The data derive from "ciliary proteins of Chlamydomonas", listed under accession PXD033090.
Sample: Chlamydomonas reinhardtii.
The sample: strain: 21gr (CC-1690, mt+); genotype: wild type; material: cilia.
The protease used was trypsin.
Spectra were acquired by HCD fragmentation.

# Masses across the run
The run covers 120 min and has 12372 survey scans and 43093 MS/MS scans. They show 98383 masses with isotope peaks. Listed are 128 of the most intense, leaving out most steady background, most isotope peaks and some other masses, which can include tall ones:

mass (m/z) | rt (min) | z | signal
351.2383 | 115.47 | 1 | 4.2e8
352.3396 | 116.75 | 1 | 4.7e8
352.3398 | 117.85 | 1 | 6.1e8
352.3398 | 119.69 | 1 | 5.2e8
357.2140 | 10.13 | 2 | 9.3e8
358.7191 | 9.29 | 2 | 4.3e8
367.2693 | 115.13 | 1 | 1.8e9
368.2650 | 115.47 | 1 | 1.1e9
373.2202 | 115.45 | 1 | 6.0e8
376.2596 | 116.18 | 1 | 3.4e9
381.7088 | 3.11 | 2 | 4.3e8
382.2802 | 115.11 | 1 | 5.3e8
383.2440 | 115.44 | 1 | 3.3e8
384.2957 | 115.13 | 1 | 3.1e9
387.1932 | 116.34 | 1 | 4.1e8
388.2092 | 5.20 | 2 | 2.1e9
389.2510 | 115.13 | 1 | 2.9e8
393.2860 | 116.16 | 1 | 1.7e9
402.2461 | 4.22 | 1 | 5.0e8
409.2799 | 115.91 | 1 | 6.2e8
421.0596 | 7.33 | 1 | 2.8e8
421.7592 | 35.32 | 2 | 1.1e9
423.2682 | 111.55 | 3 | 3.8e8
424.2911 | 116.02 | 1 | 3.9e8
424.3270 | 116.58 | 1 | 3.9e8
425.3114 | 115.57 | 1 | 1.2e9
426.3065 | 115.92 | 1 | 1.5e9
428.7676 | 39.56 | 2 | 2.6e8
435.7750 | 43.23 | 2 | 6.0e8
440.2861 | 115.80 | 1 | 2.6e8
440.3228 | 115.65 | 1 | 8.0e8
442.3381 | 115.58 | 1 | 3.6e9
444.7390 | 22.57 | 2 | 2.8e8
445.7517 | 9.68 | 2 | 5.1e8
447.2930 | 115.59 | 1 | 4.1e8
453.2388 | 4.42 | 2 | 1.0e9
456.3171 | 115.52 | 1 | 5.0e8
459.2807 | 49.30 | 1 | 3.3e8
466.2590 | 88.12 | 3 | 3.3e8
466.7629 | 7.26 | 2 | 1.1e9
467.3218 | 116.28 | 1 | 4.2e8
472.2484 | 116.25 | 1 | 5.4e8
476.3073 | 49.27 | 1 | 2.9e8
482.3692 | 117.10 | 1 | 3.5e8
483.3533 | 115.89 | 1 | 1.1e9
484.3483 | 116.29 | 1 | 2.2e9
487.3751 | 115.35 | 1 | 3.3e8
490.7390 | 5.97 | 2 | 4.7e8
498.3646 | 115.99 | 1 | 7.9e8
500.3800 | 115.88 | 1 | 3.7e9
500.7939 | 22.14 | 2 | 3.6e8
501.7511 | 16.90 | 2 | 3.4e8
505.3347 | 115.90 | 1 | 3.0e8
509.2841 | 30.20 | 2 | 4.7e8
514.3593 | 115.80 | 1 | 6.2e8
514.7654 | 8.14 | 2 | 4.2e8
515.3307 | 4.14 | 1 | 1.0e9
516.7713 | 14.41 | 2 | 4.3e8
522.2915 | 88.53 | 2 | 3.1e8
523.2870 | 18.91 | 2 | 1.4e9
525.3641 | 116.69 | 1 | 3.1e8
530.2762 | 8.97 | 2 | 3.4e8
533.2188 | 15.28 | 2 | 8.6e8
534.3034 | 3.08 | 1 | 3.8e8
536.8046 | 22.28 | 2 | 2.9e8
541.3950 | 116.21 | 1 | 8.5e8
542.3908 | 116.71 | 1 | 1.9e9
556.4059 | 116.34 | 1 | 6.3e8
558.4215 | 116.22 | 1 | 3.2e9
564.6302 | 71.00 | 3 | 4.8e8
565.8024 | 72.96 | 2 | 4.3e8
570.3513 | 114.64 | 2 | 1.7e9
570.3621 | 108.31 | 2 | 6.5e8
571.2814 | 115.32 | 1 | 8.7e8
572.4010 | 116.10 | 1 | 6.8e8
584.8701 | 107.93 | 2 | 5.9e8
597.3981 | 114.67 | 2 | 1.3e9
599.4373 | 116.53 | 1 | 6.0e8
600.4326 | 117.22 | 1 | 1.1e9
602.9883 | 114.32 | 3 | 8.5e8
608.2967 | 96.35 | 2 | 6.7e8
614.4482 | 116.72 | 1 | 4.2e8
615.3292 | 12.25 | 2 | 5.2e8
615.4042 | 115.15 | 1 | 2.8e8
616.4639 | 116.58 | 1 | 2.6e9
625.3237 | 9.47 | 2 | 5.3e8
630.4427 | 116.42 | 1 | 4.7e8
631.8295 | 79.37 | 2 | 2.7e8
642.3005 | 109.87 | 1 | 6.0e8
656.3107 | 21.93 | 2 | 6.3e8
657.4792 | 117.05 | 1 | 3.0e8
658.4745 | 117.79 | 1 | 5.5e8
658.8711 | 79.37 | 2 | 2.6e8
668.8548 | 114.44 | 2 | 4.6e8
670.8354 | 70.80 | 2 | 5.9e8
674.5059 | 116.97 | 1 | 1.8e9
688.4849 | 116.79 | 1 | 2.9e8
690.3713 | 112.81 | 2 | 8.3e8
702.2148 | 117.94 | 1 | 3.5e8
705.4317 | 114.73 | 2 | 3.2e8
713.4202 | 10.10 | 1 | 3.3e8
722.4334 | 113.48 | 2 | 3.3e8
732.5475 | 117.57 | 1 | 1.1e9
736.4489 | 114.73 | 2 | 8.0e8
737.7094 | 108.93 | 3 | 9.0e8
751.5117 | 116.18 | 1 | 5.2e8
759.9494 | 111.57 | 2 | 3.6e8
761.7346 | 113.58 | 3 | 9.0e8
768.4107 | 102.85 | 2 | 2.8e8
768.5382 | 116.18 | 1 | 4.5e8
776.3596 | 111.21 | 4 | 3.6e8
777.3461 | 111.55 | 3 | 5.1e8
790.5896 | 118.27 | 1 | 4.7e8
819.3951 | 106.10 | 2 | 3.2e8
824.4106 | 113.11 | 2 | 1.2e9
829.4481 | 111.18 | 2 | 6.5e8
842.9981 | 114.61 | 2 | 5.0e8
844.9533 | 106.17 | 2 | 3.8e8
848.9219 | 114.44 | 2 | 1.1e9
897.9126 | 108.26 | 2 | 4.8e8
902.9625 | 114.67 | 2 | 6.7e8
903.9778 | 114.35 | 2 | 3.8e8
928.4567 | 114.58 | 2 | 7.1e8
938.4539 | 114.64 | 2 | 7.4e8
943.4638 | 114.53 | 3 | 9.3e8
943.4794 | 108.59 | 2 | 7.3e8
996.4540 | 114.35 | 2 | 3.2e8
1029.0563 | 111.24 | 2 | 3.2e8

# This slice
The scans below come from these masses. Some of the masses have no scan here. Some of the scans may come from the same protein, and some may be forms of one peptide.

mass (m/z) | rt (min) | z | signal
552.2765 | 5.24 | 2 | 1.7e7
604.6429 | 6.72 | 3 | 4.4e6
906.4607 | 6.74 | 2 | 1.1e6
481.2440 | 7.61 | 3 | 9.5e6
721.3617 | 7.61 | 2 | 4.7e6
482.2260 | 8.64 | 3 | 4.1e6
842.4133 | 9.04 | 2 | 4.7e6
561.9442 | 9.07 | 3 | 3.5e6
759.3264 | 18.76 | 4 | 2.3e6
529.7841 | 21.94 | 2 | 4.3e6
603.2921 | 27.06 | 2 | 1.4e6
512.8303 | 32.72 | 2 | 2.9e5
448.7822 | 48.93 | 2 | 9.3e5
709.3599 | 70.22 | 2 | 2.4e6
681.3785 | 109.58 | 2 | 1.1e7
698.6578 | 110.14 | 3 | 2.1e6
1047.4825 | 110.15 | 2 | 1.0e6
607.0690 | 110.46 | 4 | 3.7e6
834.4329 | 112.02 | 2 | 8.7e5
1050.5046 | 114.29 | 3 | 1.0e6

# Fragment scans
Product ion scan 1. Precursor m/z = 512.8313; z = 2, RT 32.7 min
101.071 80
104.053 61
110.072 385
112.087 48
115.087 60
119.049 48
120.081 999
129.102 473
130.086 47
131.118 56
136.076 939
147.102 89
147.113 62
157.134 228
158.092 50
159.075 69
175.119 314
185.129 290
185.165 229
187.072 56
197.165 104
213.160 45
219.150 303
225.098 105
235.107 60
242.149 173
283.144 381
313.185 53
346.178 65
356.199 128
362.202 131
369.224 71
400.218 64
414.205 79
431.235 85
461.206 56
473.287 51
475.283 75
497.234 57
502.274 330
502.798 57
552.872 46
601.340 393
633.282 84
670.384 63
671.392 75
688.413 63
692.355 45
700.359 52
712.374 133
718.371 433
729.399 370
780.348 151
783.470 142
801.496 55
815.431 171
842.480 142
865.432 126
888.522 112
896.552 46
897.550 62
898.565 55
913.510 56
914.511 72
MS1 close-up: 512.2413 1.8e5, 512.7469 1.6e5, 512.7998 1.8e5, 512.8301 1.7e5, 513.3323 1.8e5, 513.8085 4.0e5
Fragment assignments: y1 = 175.119, y3 = 369.224, y6 = 670.384, y7 = 783.470, y8 = 896.552, y1-NH3 = 158.092, immonium R-NH3 = 112.087
Putative peptide: KLLSTLPPR
Estimated confidence: 85%
Lower-ranked matches: anything else (15%)
Source protein: Flagellar associated protein (CHLRE_12g536600v5, A0A2K3D574)

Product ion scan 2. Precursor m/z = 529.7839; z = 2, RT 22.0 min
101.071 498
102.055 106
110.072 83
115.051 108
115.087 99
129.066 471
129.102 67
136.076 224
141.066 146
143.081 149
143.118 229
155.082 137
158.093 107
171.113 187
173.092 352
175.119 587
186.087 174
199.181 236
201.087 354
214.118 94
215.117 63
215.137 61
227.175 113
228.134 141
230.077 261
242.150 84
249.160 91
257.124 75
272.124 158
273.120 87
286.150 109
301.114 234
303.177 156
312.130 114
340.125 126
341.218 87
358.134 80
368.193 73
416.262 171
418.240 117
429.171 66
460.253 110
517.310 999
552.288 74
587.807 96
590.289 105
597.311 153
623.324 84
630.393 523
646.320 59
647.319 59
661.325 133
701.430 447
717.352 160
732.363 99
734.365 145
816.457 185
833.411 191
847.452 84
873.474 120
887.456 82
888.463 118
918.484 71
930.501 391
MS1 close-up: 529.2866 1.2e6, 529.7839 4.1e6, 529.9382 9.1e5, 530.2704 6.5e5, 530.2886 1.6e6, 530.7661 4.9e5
Fragment assignments: y1 = 175.119, y2 = 303.177, y3 = 416.262, y4 = 517.310, y5 = 630.393, y6 = 701.430, y7 = 816.457, y8 = 873.474, y9 = 930.501, b2 = 129.066, b3 = 186.087, b5 = 358.134, b6 = 429.171, y2-NH3 = 286.150, b5-H2O = 340.125, a2 = 101.071, a3 = 158.093, internal-GG = 115.051, internal-IT = 215.137, internal-GGD = 230.077, internal-LQ = 242.150, internal-AGGD = 301.114
Putative peptide: GAGGDAITLQR
Estimated confidence: 99%
Source protein: Flagellar associated protein (CHLRE_12g536600v5, A0A2K3D574)

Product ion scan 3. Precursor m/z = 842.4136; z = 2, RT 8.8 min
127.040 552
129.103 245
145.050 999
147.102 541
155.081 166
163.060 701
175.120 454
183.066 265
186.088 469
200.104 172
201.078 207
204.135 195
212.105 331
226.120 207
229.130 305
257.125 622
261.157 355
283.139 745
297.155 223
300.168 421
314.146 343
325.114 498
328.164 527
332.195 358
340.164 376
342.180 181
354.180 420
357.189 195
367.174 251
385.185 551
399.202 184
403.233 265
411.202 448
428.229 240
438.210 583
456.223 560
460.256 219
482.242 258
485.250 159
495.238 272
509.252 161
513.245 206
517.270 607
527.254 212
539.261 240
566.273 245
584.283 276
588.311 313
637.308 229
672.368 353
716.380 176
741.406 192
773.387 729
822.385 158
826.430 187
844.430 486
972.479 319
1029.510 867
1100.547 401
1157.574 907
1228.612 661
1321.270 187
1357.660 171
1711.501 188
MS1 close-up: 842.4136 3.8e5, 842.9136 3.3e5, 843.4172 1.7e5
Fragment assignments: y2 = 204.135, y3 = 261.157, y4 = 332.195, y5 = 403.233, y6 = 460.256, y7 = 517.270, y8 = 588.311, y10 = 716.380, y11 = 773.387, y12 = 844.430, y14 = 972.479, y15 = 1029.510, y16 = 1100.547, y17 = 1157.574, y18 = 1228.612, b3 = 186.088, b4 = 257.125, b5 = 328.164, b6 = 385.185, b7 = 456.223, b8 = 527.254, b9 = 584.283, y1-H2O = 129.103, b6-H2O = 367.174, b7-H2O = 438.210, b8-H2O = 509.252, b9-H2O = 566.273, b10-H2O = 637.308, b13-H2O = 822.385, a4 = 229.130, a5 = 300.168, a6 = 357.189, a7 = 428.229, internal-GAA = 200.104
Putative peptide: AGGAAGAAGAGGAAGGAAGGAAGGK
Estimated confidence: 99%
Source protein: Flagellar associated protein (CHLRE_12g536600v5, A0A2K3D574)

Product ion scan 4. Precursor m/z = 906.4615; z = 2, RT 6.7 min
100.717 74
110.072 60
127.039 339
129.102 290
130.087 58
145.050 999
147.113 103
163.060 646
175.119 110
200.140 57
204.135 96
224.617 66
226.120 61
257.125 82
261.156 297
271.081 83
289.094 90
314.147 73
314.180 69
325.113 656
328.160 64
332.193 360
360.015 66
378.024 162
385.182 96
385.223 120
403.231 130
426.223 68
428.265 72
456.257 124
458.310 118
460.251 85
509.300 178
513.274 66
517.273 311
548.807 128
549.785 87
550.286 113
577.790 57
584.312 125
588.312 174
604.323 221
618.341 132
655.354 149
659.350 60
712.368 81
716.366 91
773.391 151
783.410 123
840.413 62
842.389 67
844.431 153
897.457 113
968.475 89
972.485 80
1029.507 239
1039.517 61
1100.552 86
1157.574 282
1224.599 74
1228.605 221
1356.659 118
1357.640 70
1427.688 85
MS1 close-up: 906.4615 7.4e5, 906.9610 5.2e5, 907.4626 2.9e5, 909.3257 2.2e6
Compared with scan 3, the neutral mass is about 128.10 Da heavier. Shared peaks include that scan's y10, y11, y12, y14, y15, y16, y17 and y18. Shifted by that mass: that scan's b3 to 314.180 (b4 here), b4 to 385.223 (b5 here), b5 to 456.257 (b6 here), b6 to 513.274 (b7 here), b7 to 584.312 (b8 here).
Fragment assignments: y1 = 147.113, y2 = 204.135, y3 = 261.156, y4 = 332.193, y5 = 403.231, y6 = 460.251, y7 = 517.273, y8 = 588.312, y9 = 659.350, y10 = 716.366, y11 = 773.391, y12 = 844.431, y14 = 972.485, y15 = 1029.507, y16 = 1100.552, y17 = 1157.574, y18 = 1228.605, y20 = 1356.659, y21 = 1427.688, b2 = 200.140, b4 = 314.180, b5 = 385.223, b6 = 456.257, b7 = 513.274, b8 = 584.312, b9 = 655.354, b10 = 712.368, b11 = 783.410, b13 = 897.457, b14 = 968.475, b15 = 1039.517, b18 = 1224.599, y1-H2O = 129.102, y1-NH3 = 130.087, a6 = 428.265, internal-AGGA = 257.125
Putative peptide: KAGGAAGAAGAGGAAGGAAGGAAGGK
Estimated confidence: 99%
Source protein: Flagellar associated protein (CHLRE_12g536600v5, A0A2K3D574)

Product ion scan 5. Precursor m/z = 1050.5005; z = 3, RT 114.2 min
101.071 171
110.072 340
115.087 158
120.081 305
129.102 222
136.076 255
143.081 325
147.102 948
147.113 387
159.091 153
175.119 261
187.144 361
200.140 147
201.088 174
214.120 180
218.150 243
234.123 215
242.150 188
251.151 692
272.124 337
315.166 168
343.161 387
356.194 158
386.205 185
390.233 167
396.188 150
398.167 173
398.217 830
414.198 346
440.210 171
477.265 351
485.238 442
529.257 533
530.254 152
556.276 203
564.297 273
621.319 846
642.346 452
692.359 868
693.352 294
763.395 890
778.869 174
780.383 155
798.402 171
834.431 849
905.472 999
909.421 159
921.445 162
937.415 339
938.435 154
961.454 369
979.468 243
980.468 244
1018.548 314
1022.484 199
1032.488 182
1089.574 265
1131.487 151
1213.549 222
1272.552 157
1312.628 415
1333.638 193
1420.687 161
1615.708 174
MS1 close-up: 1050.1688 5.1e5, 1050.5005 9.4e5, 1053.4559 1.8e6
Fragment assignments: y1 = 147.113, y2 = 218.150, y4 = 390.233, y5 = 477.265, y6 = 564.297, y7 = 621.319, y8 = 692.359, y9 = 763.395, y10 = 834.431, y11 = 905.472, y12 = 1018.548, y13 = 1089.574, y15 = 1333.638, y16 = 1420.687, y23++ = 1032.488, b2 = 143.081, b3 = 272.124, b4 = 343.161, b5 = 414.198, b6 = 485.238, b7 = 556.276, b11 = 938.435, b14 = 1213.549, b15 = 1312.628, b18 = 1615.708, y1-H2O = 129.102, y2-H2O = 200.140, b5-H2O = 396.188, a2 = 115.087, a4 = 315.166, a5 = 386.205, internal-AE = 201.088, internal-AAA = 214.120, immonium H = 110.072, immonium F = 120.081
Putative peptide: AAEAAAASGTHFGAVGMDISDEALAAAAGSSTAAK selected as M+1
Estimated confidence: 99%
Source protein: Flagellar associated protein (CHLRE_12g536600v5, A0A2K3D574)

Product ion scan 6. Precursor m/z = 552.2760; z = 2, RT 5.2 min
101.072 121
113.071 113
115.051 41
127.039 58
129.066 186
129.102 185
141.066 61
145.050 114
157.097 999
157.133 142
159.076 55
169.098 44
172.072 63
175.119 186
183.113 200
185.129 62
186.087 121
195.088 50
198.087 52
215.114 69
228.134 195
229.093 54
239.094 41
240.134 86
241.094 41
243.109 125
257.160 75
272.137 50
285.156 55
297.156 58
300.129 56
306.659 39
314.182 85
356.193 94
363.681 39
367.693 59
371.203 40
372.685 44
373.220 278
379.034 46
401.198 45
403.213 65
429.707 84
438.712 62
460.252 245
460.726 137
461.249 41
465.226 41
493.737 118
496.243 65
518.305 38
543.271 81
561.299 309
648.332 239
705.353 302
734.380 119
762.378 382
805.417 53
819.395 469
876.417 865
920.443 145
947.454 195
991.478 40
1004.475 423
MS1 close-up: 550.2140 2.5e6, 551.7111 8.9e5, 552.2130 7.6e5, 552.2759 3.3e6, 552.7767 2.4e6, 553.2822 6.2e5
Fragment assignments: y1 = 175.119, y3 = 373.220, y4 = 460.252, y5 = 561.299, y6 = 648.332, y7 = 705.353, y8 = 762.378, y9 = 819.395, y10 = 876.417, y10++ = 438.712, y11 = 947.454, y12 = 1004.475, b2 = 157.097, b3 = 228.134, b4 = 285.156, y3-NH3 = 356.193, y8-H2O++ = 372.685, y9-H2O++ = 401.198, y10-H2O++ = 429.707, y11-H2O++ = 465.226, y12-H2O++ = 493.737, a2 = 129.102, a4 = 257.160, precursor-H2O++ = 543.271, internal-GA-CO = 101.072, internal-GG = 115.051, internal-GA = 129.066, internal-GGG = 172.072, internal-GAG = 186.087, internal-GGGG = 229.093, internal-GAGG = 243.109
Putative peptide: VGAGGGGSTSPTR
Estimated confidence: 99%
Source protein: Flagellar associated protein (CHLRE_12g536600v5, A0A2K3D574)

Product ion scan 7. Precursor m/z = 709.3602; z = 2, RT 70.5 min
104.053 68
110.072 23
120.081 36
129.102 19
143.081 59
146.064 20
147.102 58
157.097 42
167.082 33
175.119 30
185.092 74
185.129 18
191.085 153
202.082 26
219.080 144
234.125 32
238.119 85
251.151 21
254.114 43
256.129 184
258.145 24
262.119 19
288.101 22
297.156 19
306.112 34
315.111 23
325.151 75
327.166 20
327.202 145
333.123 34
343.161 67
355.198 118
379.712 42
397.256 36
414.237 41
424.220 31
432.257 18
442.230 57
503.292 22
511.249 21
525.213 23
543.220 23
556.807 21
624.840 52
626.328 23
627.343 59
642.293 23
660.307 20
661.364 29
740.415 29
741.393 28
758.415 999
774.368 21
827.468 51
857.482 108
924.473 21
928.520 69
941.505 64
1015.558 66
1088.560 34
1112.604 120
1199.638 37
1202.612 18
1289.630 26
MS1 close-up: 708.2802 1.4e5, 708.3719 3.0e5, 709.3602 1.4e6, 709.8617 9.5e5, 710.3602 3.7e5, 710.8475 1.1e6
Fragment assignments: y1 = 175.119, y4 = 432.257, y5 = 503.292, y7 = 661.364, y8 = 758.415, y8++ = 379.712, y9 = 857.482, y10 = 928.520, y11 = 1015.558, y12 = 1112.604, y12++ = 556.807, y13 = 1199.638, b2 = 219.080, b3 = 306.112, b7 = 660.307, y8-NH3 = 741.393, b3-H2O = 288.101, b6-H2O = 543.220, b7-H2O = 642.293, a2 = 191.085, internal-AA = 143.081, internal-SP-CO = 157.097, internal-SP-H2O = 167.082, internal-SP = 185.092, internal-PSA-H2O = 238.119, internal-PSA = 256.129, internal-SAV = 258.145, internal-PSAA = 327.166, internal-SPSA = 343.161, internal-PSAV = 355.198, immonium M = 104.053
Putative peptide: SMSPSAVPSAASLGR
Estimated confidence: 99%
Source protein: Flagellar associated protein (CHLRE_12g536600v5, A0A2K3D574)

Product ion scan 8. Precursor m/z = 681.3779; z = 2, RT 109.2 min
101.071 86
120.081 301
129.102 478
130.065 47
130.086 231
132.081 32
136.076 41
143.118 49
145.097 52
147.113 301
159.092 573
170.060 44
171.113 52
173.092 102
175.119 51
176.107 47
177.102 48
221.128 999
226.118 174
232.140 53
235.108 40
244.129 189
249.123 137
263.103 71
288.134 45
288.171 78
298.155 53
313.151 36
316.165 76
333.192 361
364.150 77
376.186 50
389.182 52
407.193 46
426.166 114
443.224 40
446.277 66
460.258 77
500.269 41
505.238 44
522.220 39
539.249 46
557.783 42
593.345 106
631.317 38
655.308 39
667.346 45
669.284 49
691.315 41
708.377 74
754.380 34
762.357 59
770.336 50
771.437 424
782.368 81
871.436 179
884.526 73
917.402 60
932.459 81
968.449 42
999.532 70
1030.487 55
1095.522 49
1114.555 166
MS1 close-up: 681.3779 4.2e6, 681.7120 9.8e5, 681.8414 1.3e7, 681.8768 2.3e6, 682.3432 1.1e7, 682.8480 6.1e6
Fragment assignments: y1 = 175.119, y7 = 771.437, y8 = 884.526, b2 = 173.092, b3 = 244.129, y4-NH3 = 443.224, b3-H2O = 226.118, b4-H2O = 313.151, a2 = 145.097, immonium F = 120.081
Putative peptide: TAASFLPTIPSTR
Estimated confidence: 99%
Source protein: Flagellar associated protein (CHLRE_12g536600v5, A0A2K3D574)
Further peaks fit a co-eluting peptide: TFDKYDFLWK (2+), giving y1 = 147.113, b2 = 249.123, y2 = 333.192, b3 = 364.150, y3 = 446.277, y4 = 593.345, b5 = 655.308, y5 = 708.377, b6 = 770.336, y6 = 871.436, b7 = 917.402, y7 = 999.532, b8 = 1030.487, y8 = 1114.555

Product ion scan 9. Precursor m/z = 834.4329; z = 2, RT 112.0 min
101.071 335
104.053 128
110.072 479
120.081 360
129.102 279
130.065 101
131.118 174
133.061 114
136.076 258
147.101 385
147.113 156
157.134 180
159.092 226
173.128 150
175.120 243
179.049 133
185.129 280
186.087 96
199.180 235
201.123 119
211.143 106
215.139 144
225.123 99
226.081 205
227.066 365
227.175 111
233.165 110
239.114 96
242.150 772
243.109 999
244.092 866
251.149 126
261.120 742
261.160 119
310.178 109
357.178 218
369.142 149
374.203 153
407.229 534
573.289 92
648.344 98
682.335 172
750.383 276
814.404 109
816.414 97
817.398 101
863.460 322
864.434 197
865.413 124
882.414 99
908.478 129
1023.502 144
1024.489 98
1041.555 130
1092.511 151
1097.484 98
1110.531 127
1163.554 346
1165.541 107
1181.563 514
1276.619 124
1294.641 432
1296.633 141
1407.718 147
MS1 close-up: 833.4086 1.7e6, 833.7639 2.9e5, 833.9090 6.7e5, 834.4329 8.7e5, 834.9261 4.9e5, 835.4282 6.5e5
Fragment assignments: y1 = 133.061, y2 = 261.120, y3 = 374.203, b6 = 750.383, b7 = 863.460, b8 = 1023.502, b9 = 1110.531, b10 = 1181.563, b11 = 1294.641, b12 = 1407.718, y2-H2O = 243.109, y2-NH3 = 244.092, y3-NH3 = 357.178, b3-H2O = 369.142, b9-H2O = 1092.511, b10-H2O = 1163.554, b11-H2O = 1276.619, immonium Q = 101.071, immonium H = 110.072
Putative peptide: EEQLLHLC[+57.0215]SAIIQN
Estimated confidence: 90%
Source protein: Flagellar associated protein (CHLRE_12g536600v5, A0A2K3D574)

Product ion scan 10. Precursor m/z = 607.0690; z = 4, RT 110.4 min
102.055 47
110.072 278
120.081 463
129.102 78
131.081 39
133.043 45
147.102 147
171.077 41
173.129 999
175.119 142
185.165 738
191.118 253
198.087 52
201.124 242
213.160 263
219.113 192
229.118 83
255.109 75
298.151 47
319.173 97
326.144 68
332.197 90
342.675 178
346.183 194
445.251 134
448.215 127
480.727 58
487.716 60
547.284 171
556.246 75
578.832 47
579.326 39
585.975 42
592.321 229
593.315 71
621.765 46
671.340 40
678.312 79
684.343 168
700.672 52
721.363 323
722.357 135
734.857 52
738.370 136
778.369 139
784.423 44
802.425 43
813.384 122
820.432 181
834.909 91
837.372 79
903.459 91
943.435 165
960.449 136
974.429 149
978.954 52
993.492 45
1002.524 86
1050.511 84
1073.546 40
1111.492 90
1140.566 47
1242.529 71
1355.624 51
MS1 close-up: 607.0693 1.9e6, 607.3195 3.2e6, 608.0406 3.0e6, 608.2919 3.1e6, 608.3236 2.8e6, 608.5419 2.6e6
Fragment assignments: y1 = 175.119, y3 = 319.173, y4 = 448.215, y5 = 547.284, y6 = 684.343, y6++ = 342.675, y7 = 813.384, y8 = 960.449, y8++ = 480.727, y9 = 1073.546, y15+++ = 585.975, y18++ = 1050.511, y18+++ = 700.672, y19+++ = 738.370, b2 = 213.160, y8-NH3 = 943.435, a2 = 185.165, immonium E = 102.055, immonium H = 110.072, immonium F = 120.081
Putative peptide: IVIDNDNRPTLTLFEHVEGSR
Estimated confidence: 99%
Source protein: Flagellar associated protein (CHLRE_12g536600v5, A0A2K3D574)
Further peaks fit a co-eluting peptide: AFLVDKDNVVEFVGNR (3+), giving b2 = 219.113, b3 = 332.197, y3 = 346.183, y4 = 445.251, y5 = 592.321, y6 = 721.363, y7 = 820.432, b8 = 903.459, b9 = 1002.524

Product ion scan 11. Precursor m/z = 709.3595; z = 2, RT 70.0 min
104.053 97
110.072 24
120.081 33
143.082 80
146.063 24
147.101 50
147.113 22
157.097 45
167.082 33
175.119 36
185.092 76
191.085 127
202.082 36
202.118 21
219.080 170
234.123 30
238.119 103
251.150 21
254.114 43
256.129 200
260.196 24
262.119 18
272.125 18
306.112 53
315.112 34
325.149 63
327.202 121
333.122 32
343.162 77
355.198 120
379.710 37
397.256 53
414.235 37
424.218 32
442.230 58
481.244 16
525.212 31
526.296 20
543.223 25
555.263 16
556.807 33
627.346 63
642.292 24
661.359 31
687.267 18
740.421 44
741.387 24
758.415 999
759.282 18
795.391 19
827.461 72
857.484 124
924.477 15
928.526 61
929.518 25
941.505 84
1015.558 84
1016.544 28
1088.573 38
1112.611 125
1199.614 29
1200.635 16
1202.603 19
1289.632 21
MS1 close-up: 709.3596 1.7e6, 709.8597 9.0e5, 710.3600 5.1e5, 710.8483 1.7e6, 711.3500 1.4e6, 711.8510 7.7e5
Same precursor as scan 7. Shared peaks include scan 7's y7, y8, y8++, y9, y10, y11, y12 and y12++.
Fragment assignments: y1 = 175.119, y7 = 661.359, y8 = 758.415, y8++ = 379.710, y9 = 857.484, y10 = 928.526, y11 = 1015.558, y12 = 1112.611, y12++ = 556.807, b2 = 219.080, b3 = 306.112, y8-NH3 = 741.387, b6-H2O = 543.223, b7-H2O = 642.292, a2 = 191.085, internal-AA = 143.082, internal-SP-CO = 157.097, internal-SP-H2O = 167.082, internal-SP = 185.092, internal-PSA-H2O = 238.119, internal-SPS-H2O = 254.114, internal-PSA = 256.129, internal-SPS = 272.125, internal-SPSA = 343.162, internal-PSAV = 355.198, immonium M = 104.053
Putative peptide: SMSPSAVPSAASLGR
Estimated confidence: 99%
Source protein: Flagellar associated protein (CHLRE_12g536600v5, A0A2K3D574)

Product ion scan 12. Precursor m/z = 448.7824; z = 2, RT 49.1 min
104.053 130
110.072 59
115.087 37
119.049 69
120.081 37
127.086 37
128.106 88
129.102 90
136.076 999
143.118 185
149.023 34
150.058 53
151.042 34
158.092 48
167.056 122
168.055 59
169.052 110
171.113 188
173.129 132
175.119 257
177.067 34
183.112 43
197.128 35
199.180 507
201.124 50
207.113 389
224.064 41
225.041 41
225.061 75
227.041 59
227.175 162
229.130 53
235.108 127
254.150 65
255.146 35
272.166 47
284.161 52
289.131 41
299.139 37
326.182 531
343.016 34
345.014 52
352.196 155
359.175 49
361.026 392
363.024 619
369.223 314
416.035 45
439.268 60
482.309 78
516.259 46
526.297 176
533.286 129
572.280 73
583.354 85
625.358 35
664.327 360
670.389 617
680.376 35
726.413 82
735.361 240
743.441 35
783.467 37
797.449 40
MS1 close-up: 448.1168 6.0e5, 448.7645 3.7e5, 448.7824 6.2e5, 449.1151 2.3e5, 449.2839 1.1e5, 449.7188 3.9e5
Relative to scan 1, the neutral mass is about 128.10 Da lighter. Recurring here: scan 1's y1, y3, y6 and y7.
Fragment assignments: y1 = 175.119, y2 = 272.166, y3 = 369.223, y4 = 482.309, y5 = 583.354, y6 = 670.389, y7 = 783.467, b2 = 227.175, y1-NH3 = 158.092, y2-NH3 = 255.146, y3-NH3 = 352.196, a2 = 199.180
Putative peptide: LLSTLPPR
Estimated confidence: 99%
Source protein: Flagellar associated protein (CHLRE_12g536600v5, A0A2K3D574)

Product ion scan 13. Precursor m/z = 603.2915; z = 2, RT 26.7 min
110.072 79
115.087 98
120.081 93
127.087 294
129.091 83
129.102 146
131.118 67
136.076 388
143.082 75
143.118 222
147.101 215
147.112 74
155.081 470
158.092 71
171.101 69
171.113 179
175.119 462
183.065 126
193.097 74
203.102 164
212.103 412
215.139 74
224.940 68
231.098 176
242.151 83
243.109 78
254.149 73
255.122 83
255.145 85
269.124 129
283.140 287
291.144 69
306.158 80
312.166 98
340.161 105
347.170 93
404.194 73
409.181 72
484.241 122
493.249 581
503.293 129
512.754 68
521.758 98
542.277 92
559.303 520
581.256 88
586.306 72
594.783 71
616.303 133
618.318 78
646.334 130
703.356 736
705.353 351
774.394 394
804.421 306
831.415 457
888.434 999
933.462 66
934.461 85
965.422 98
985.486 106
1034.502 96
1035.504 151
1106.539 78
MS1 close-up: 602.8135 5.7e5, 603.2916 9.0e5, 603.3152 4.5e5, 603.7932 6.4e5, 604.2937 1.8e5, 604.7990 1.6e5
Fragment assignments: y1 = 175.119, y2 = 306.158, y5 = 559.303, y6 = 646.334, y7 = 703.356, y8 = 774.394, y9 = 831.415, y10 = 888.434, y11 = 985.486, y11++ = 493.249, y12++ = 521.758, y1-NH3 = 158.092, y5-NH3 = 542.277, y11-H2O++ = 484.241, y12-H2O++ = 512.754, a2 = 193.097, precursor-NH3++ = 594.783, internal-GP-CO = 127.087, internal-GP = 155.081, internal-GPG = 212.103, internal-GGAG = 243.109, internal-PGV = 254.149, internal-GPGG = 269.124, internal-PGGA = 283.140, internal-PGGAG = 340.161, immonium Y = 136.076
Putative peptide: YGPGGAGSPGVMR
Estimated confidence: 99%
Source protein: Flagellar associated protein (CHLRE_12g536600v5, A0A2K3D574)
Further peaks fit a co-eluting peptide: VATEVSDNLTR (2+), giving b2 = 171.113, y4 = 503.293, y5 = 618.318, y6 = 705.353, y7 = 804.421, y8 = 933.462

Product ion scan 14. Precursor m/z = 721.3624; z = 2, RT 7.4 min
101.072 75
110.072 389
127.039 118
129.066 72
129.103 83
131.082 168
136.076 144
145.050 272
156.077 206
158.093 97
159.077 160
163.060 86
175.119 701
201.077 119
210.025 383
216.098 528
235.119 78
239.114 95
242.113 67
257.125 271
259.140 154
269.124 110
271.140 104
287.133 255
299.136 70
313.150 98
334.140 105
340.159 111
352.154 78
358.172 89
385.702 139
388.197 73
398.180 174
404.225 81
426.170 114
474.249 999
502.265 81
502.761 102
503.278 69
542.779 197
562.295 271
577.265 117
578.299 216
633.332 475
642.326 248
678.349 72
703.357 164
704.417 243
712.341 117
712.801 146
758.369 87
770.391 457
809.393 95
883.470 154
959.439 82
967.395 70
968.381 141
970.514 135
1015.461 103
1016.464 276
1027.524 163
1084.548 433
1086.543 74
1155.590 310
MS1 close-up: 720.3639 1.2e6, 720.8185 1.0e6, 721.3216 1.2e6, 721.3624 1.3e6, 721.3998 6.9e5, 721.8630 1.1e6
Fragment assignments: y1 = 175.119, y4 = 404.225, y6 = 562.295, y7 = 633.332, y8 = 770.391, y8++ = 385.702, y9 = 883.470, y10 = 970.514, y11 = 1027.524, y12 = 1084.548, y12++ = 542.779, y13 = 1155.590, y13++ = 578.299, y15++ = 642.326, b2 = 159.077, b3 = 216.098, b4 = 287.133, b5 = 358.172, b10 = 809.393, y1-NH3 = 158.093, b4-H2O = 269.124, b5-H2O = 340.159, a2 = 131.082, a4 = 259.140, internal-AG-CO = 101.072, internal-AG = 129.066, internal-GAAG = 257.125, internal-AGAA = 271.140, immonium H = 110.072
Putative peptide: SAGAAGGSLHASASAAR
Estimated confidence: 99%
Source protein: Flagellar associated protein (CHLRE_12g536600v5, A0A2K3D574)

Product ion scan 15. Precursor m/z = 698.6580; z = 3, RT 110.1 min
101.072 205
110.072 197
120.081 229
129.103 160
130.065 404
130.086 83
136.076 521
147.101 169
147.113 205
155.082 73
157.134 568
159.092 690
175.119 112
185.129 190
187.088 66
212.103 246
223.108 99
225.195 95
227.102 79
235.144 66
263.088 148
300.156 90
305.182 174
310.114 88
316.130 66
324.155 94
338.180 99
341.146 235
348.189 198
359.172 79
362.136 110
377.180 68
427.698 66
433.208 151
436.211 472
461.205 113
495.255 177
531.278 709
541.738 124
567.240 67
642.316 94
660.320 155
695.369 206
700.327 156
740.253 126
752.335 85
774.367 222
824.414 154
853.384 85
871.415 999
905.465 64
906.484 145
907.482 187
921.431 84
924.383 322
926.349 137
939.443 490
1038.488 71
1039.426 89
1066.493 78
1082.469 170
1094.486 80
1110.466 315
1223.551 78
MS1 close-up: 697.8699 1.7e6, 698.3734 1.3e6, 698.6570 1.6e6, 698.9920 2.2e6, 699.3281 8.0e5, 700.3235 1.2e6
Fragment assignments: y1 = 147.113, y3 = 305.182, y5 = 531.278, y6 = 660.320, y7 = 774.367, y8 = 871.415, y8++ = 436.211, b2 = 185.129, b6 = 752.335, b8 = 924.383, b9 = 1110.466, b10 = 1223.551, y1-H2O = 129.103, y1-NH3 = 130.086, y8-NH3++ = 427.698, y15-H2O++ = 853.384, a2 = 157.134, a9 = 1082.469, internal-PN = 212.103, internal-EP = 227.102, internal-HGD = 310.114, internal-PNE = 341.146, internal-PNEPE = 567.240, immonium H = 110.072, immonium W = 159.092
Putative peptide: ALWDEHGDWLPNEPESAK
Estimated confidence: 99%
Source protein: Flagellar associated protein (CHLRE_12g536600v5, A0A2K3D574)

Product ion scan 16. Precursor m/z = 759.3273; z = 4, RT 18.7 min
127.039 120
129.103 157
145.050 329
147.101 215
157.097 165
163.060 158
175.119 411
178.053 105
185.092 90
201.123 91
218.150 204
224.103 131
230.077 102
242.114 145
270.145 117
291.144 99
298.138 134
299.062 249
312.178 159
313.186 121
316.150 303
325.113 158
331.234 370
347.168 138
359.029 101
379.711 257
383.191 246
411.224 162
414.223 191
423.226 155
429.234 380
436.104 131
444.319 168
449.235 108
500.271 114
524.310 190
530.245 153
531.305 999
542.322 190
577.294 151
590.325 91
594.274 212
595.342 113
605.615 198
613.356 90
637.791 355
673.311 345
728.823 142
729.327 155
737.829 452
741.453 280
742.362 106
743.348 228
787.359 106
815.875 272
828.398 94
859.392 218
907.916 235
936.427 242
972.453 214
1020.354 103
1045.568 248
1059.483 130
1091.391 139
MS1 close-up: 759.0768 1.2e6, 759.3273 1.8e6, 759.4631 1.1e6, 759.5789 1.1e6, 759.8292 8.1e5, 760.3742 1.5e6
Fragment assignments: y1 = 175.119, y2 = 312.178, y3 = 449.235, y5 = 577.294, y8 = 828.398, y10 = 972.453, y11 = 1059.483, y11++ = 530.245, y13++ = 594.274, y14++ = 637.791, y15++ = 673.311, y16++ = 737.829, y17++ = 787.359, y18++ = 815.875, y19++ = 859.392, y20++ = 907.916, y20+++ = 605.615, y21++ = 936.427, b3 = 230.077, y16-H2O++ = 728.823, internal-GPS-H2O = 224.103, internal-GPS = 242.114, y16-H2O++ 13C = 729.327
Putative peptide: GDGDGGFDGGAGGAAGPSGVEASGASGSGGHGAHHR selected as M+1
Estimated confidence: 99%
Source protein: Flagellar associated protein (CHLRE_12g536600v5, A0A2K3D574)

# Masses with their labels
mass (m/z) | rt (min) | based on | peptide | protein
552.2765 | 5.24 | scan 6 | VGAGGGGSTSPTR | Flagellar associated protein (A0A2K3D574)
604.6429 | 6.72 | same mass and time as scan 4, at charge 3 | KAGGAAGAAGAGGAAGGAAGGAAGGK | Flagellar associated protein (A0A2K3D574)
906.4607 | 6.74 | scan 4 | KAGGAAGAAGAGGAAGGAAGGAAGGK | Flagellar associated protein (A0A2K3D574)
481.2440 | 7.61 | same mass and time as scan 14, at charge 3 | SAGAAGGSLHASASAAR | Flagellar associated protein (A0A2K3D574)
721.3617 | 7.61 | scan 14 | SAGAAGGSLHASASAAR | Flagellar associated protein (A0A2K3D574)
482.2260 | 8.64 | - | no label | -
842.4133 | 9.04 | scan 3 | AGGAAGAAGAGGAAGGAAGGAAGGK | Flagellar associated protein (A0A2K3D574)
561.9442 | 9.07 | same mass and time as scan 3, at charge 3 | AGGAAGAAGAGGAAGGAAGGAAGGK | Flagellar associated protein (A0A2K3D574)
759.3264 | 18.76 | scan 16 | GDGDGGFDGGAGGAAGPSGVEASGASGSGGHGAHHR selected as M+1 | Flagellar associated protein (A0A2K3D574)
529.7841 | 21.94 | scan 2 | GAGGDAITLQR | Flagellar associated protein (A0A2K3D574)
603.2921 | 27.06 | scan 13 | YGPGGAGSPGVMR | Flagellar associated protein (A0A2K3D574)
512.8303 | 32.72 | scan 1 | KLLSTLPPR | Flagellar associated protein (A0A2K3D574)
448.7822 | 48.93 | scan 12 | LLSTLPPR | Flagellar associated protein (A0A2K3D574)
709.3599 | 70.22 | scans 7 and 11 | SMSPSAVPSAASLGR | Flagellar associated protein (A0A2K3D574)
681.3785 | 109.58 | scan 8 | TAASFLPTIPSTR | Flagellar associated protein (A0A2K3D574)
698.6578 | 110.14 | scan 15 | ALWDEHGDWLPNEPESAK | Flagellar associated protein (A0A2K3D574)
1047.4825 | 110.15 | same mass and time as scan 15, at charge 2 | ALWDEHGDWLPNEPESAK | Flagellar associated protein (A0A2K3D574)
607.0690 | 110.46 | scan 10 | IVIDNDNRPTLTLFEHVEGSR | Flagellar associated protein (A0A2K3D574)
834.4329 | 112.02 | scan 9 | EEQLLHLC[+57.0215]SAIIQN | Flagellar associated protein (A0A2K3D574)
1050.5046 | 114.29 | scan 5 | AAEAAAASGTHFGAVGMDISDEALAAAAGSSTAAK selected as M+1 | Flagellar associated protein (A0A2K3D574)

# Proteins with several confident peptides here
- Scans 1, 2, 3, 4, 5, 6, 7, 8, 9, 10, 11, 12, 13, 14, 15 and 16: 15 peptides of Flagellar associated protein (CHLRE_12g536600v5, A0A2K3D574). These scans cover residues 1370-1383, 1421-1448, 1452-1481, 1526-1549, 1635-1652, 1703-1711, 1743-1804, 1875-1909 and 1934-1954 of its 2520 residues.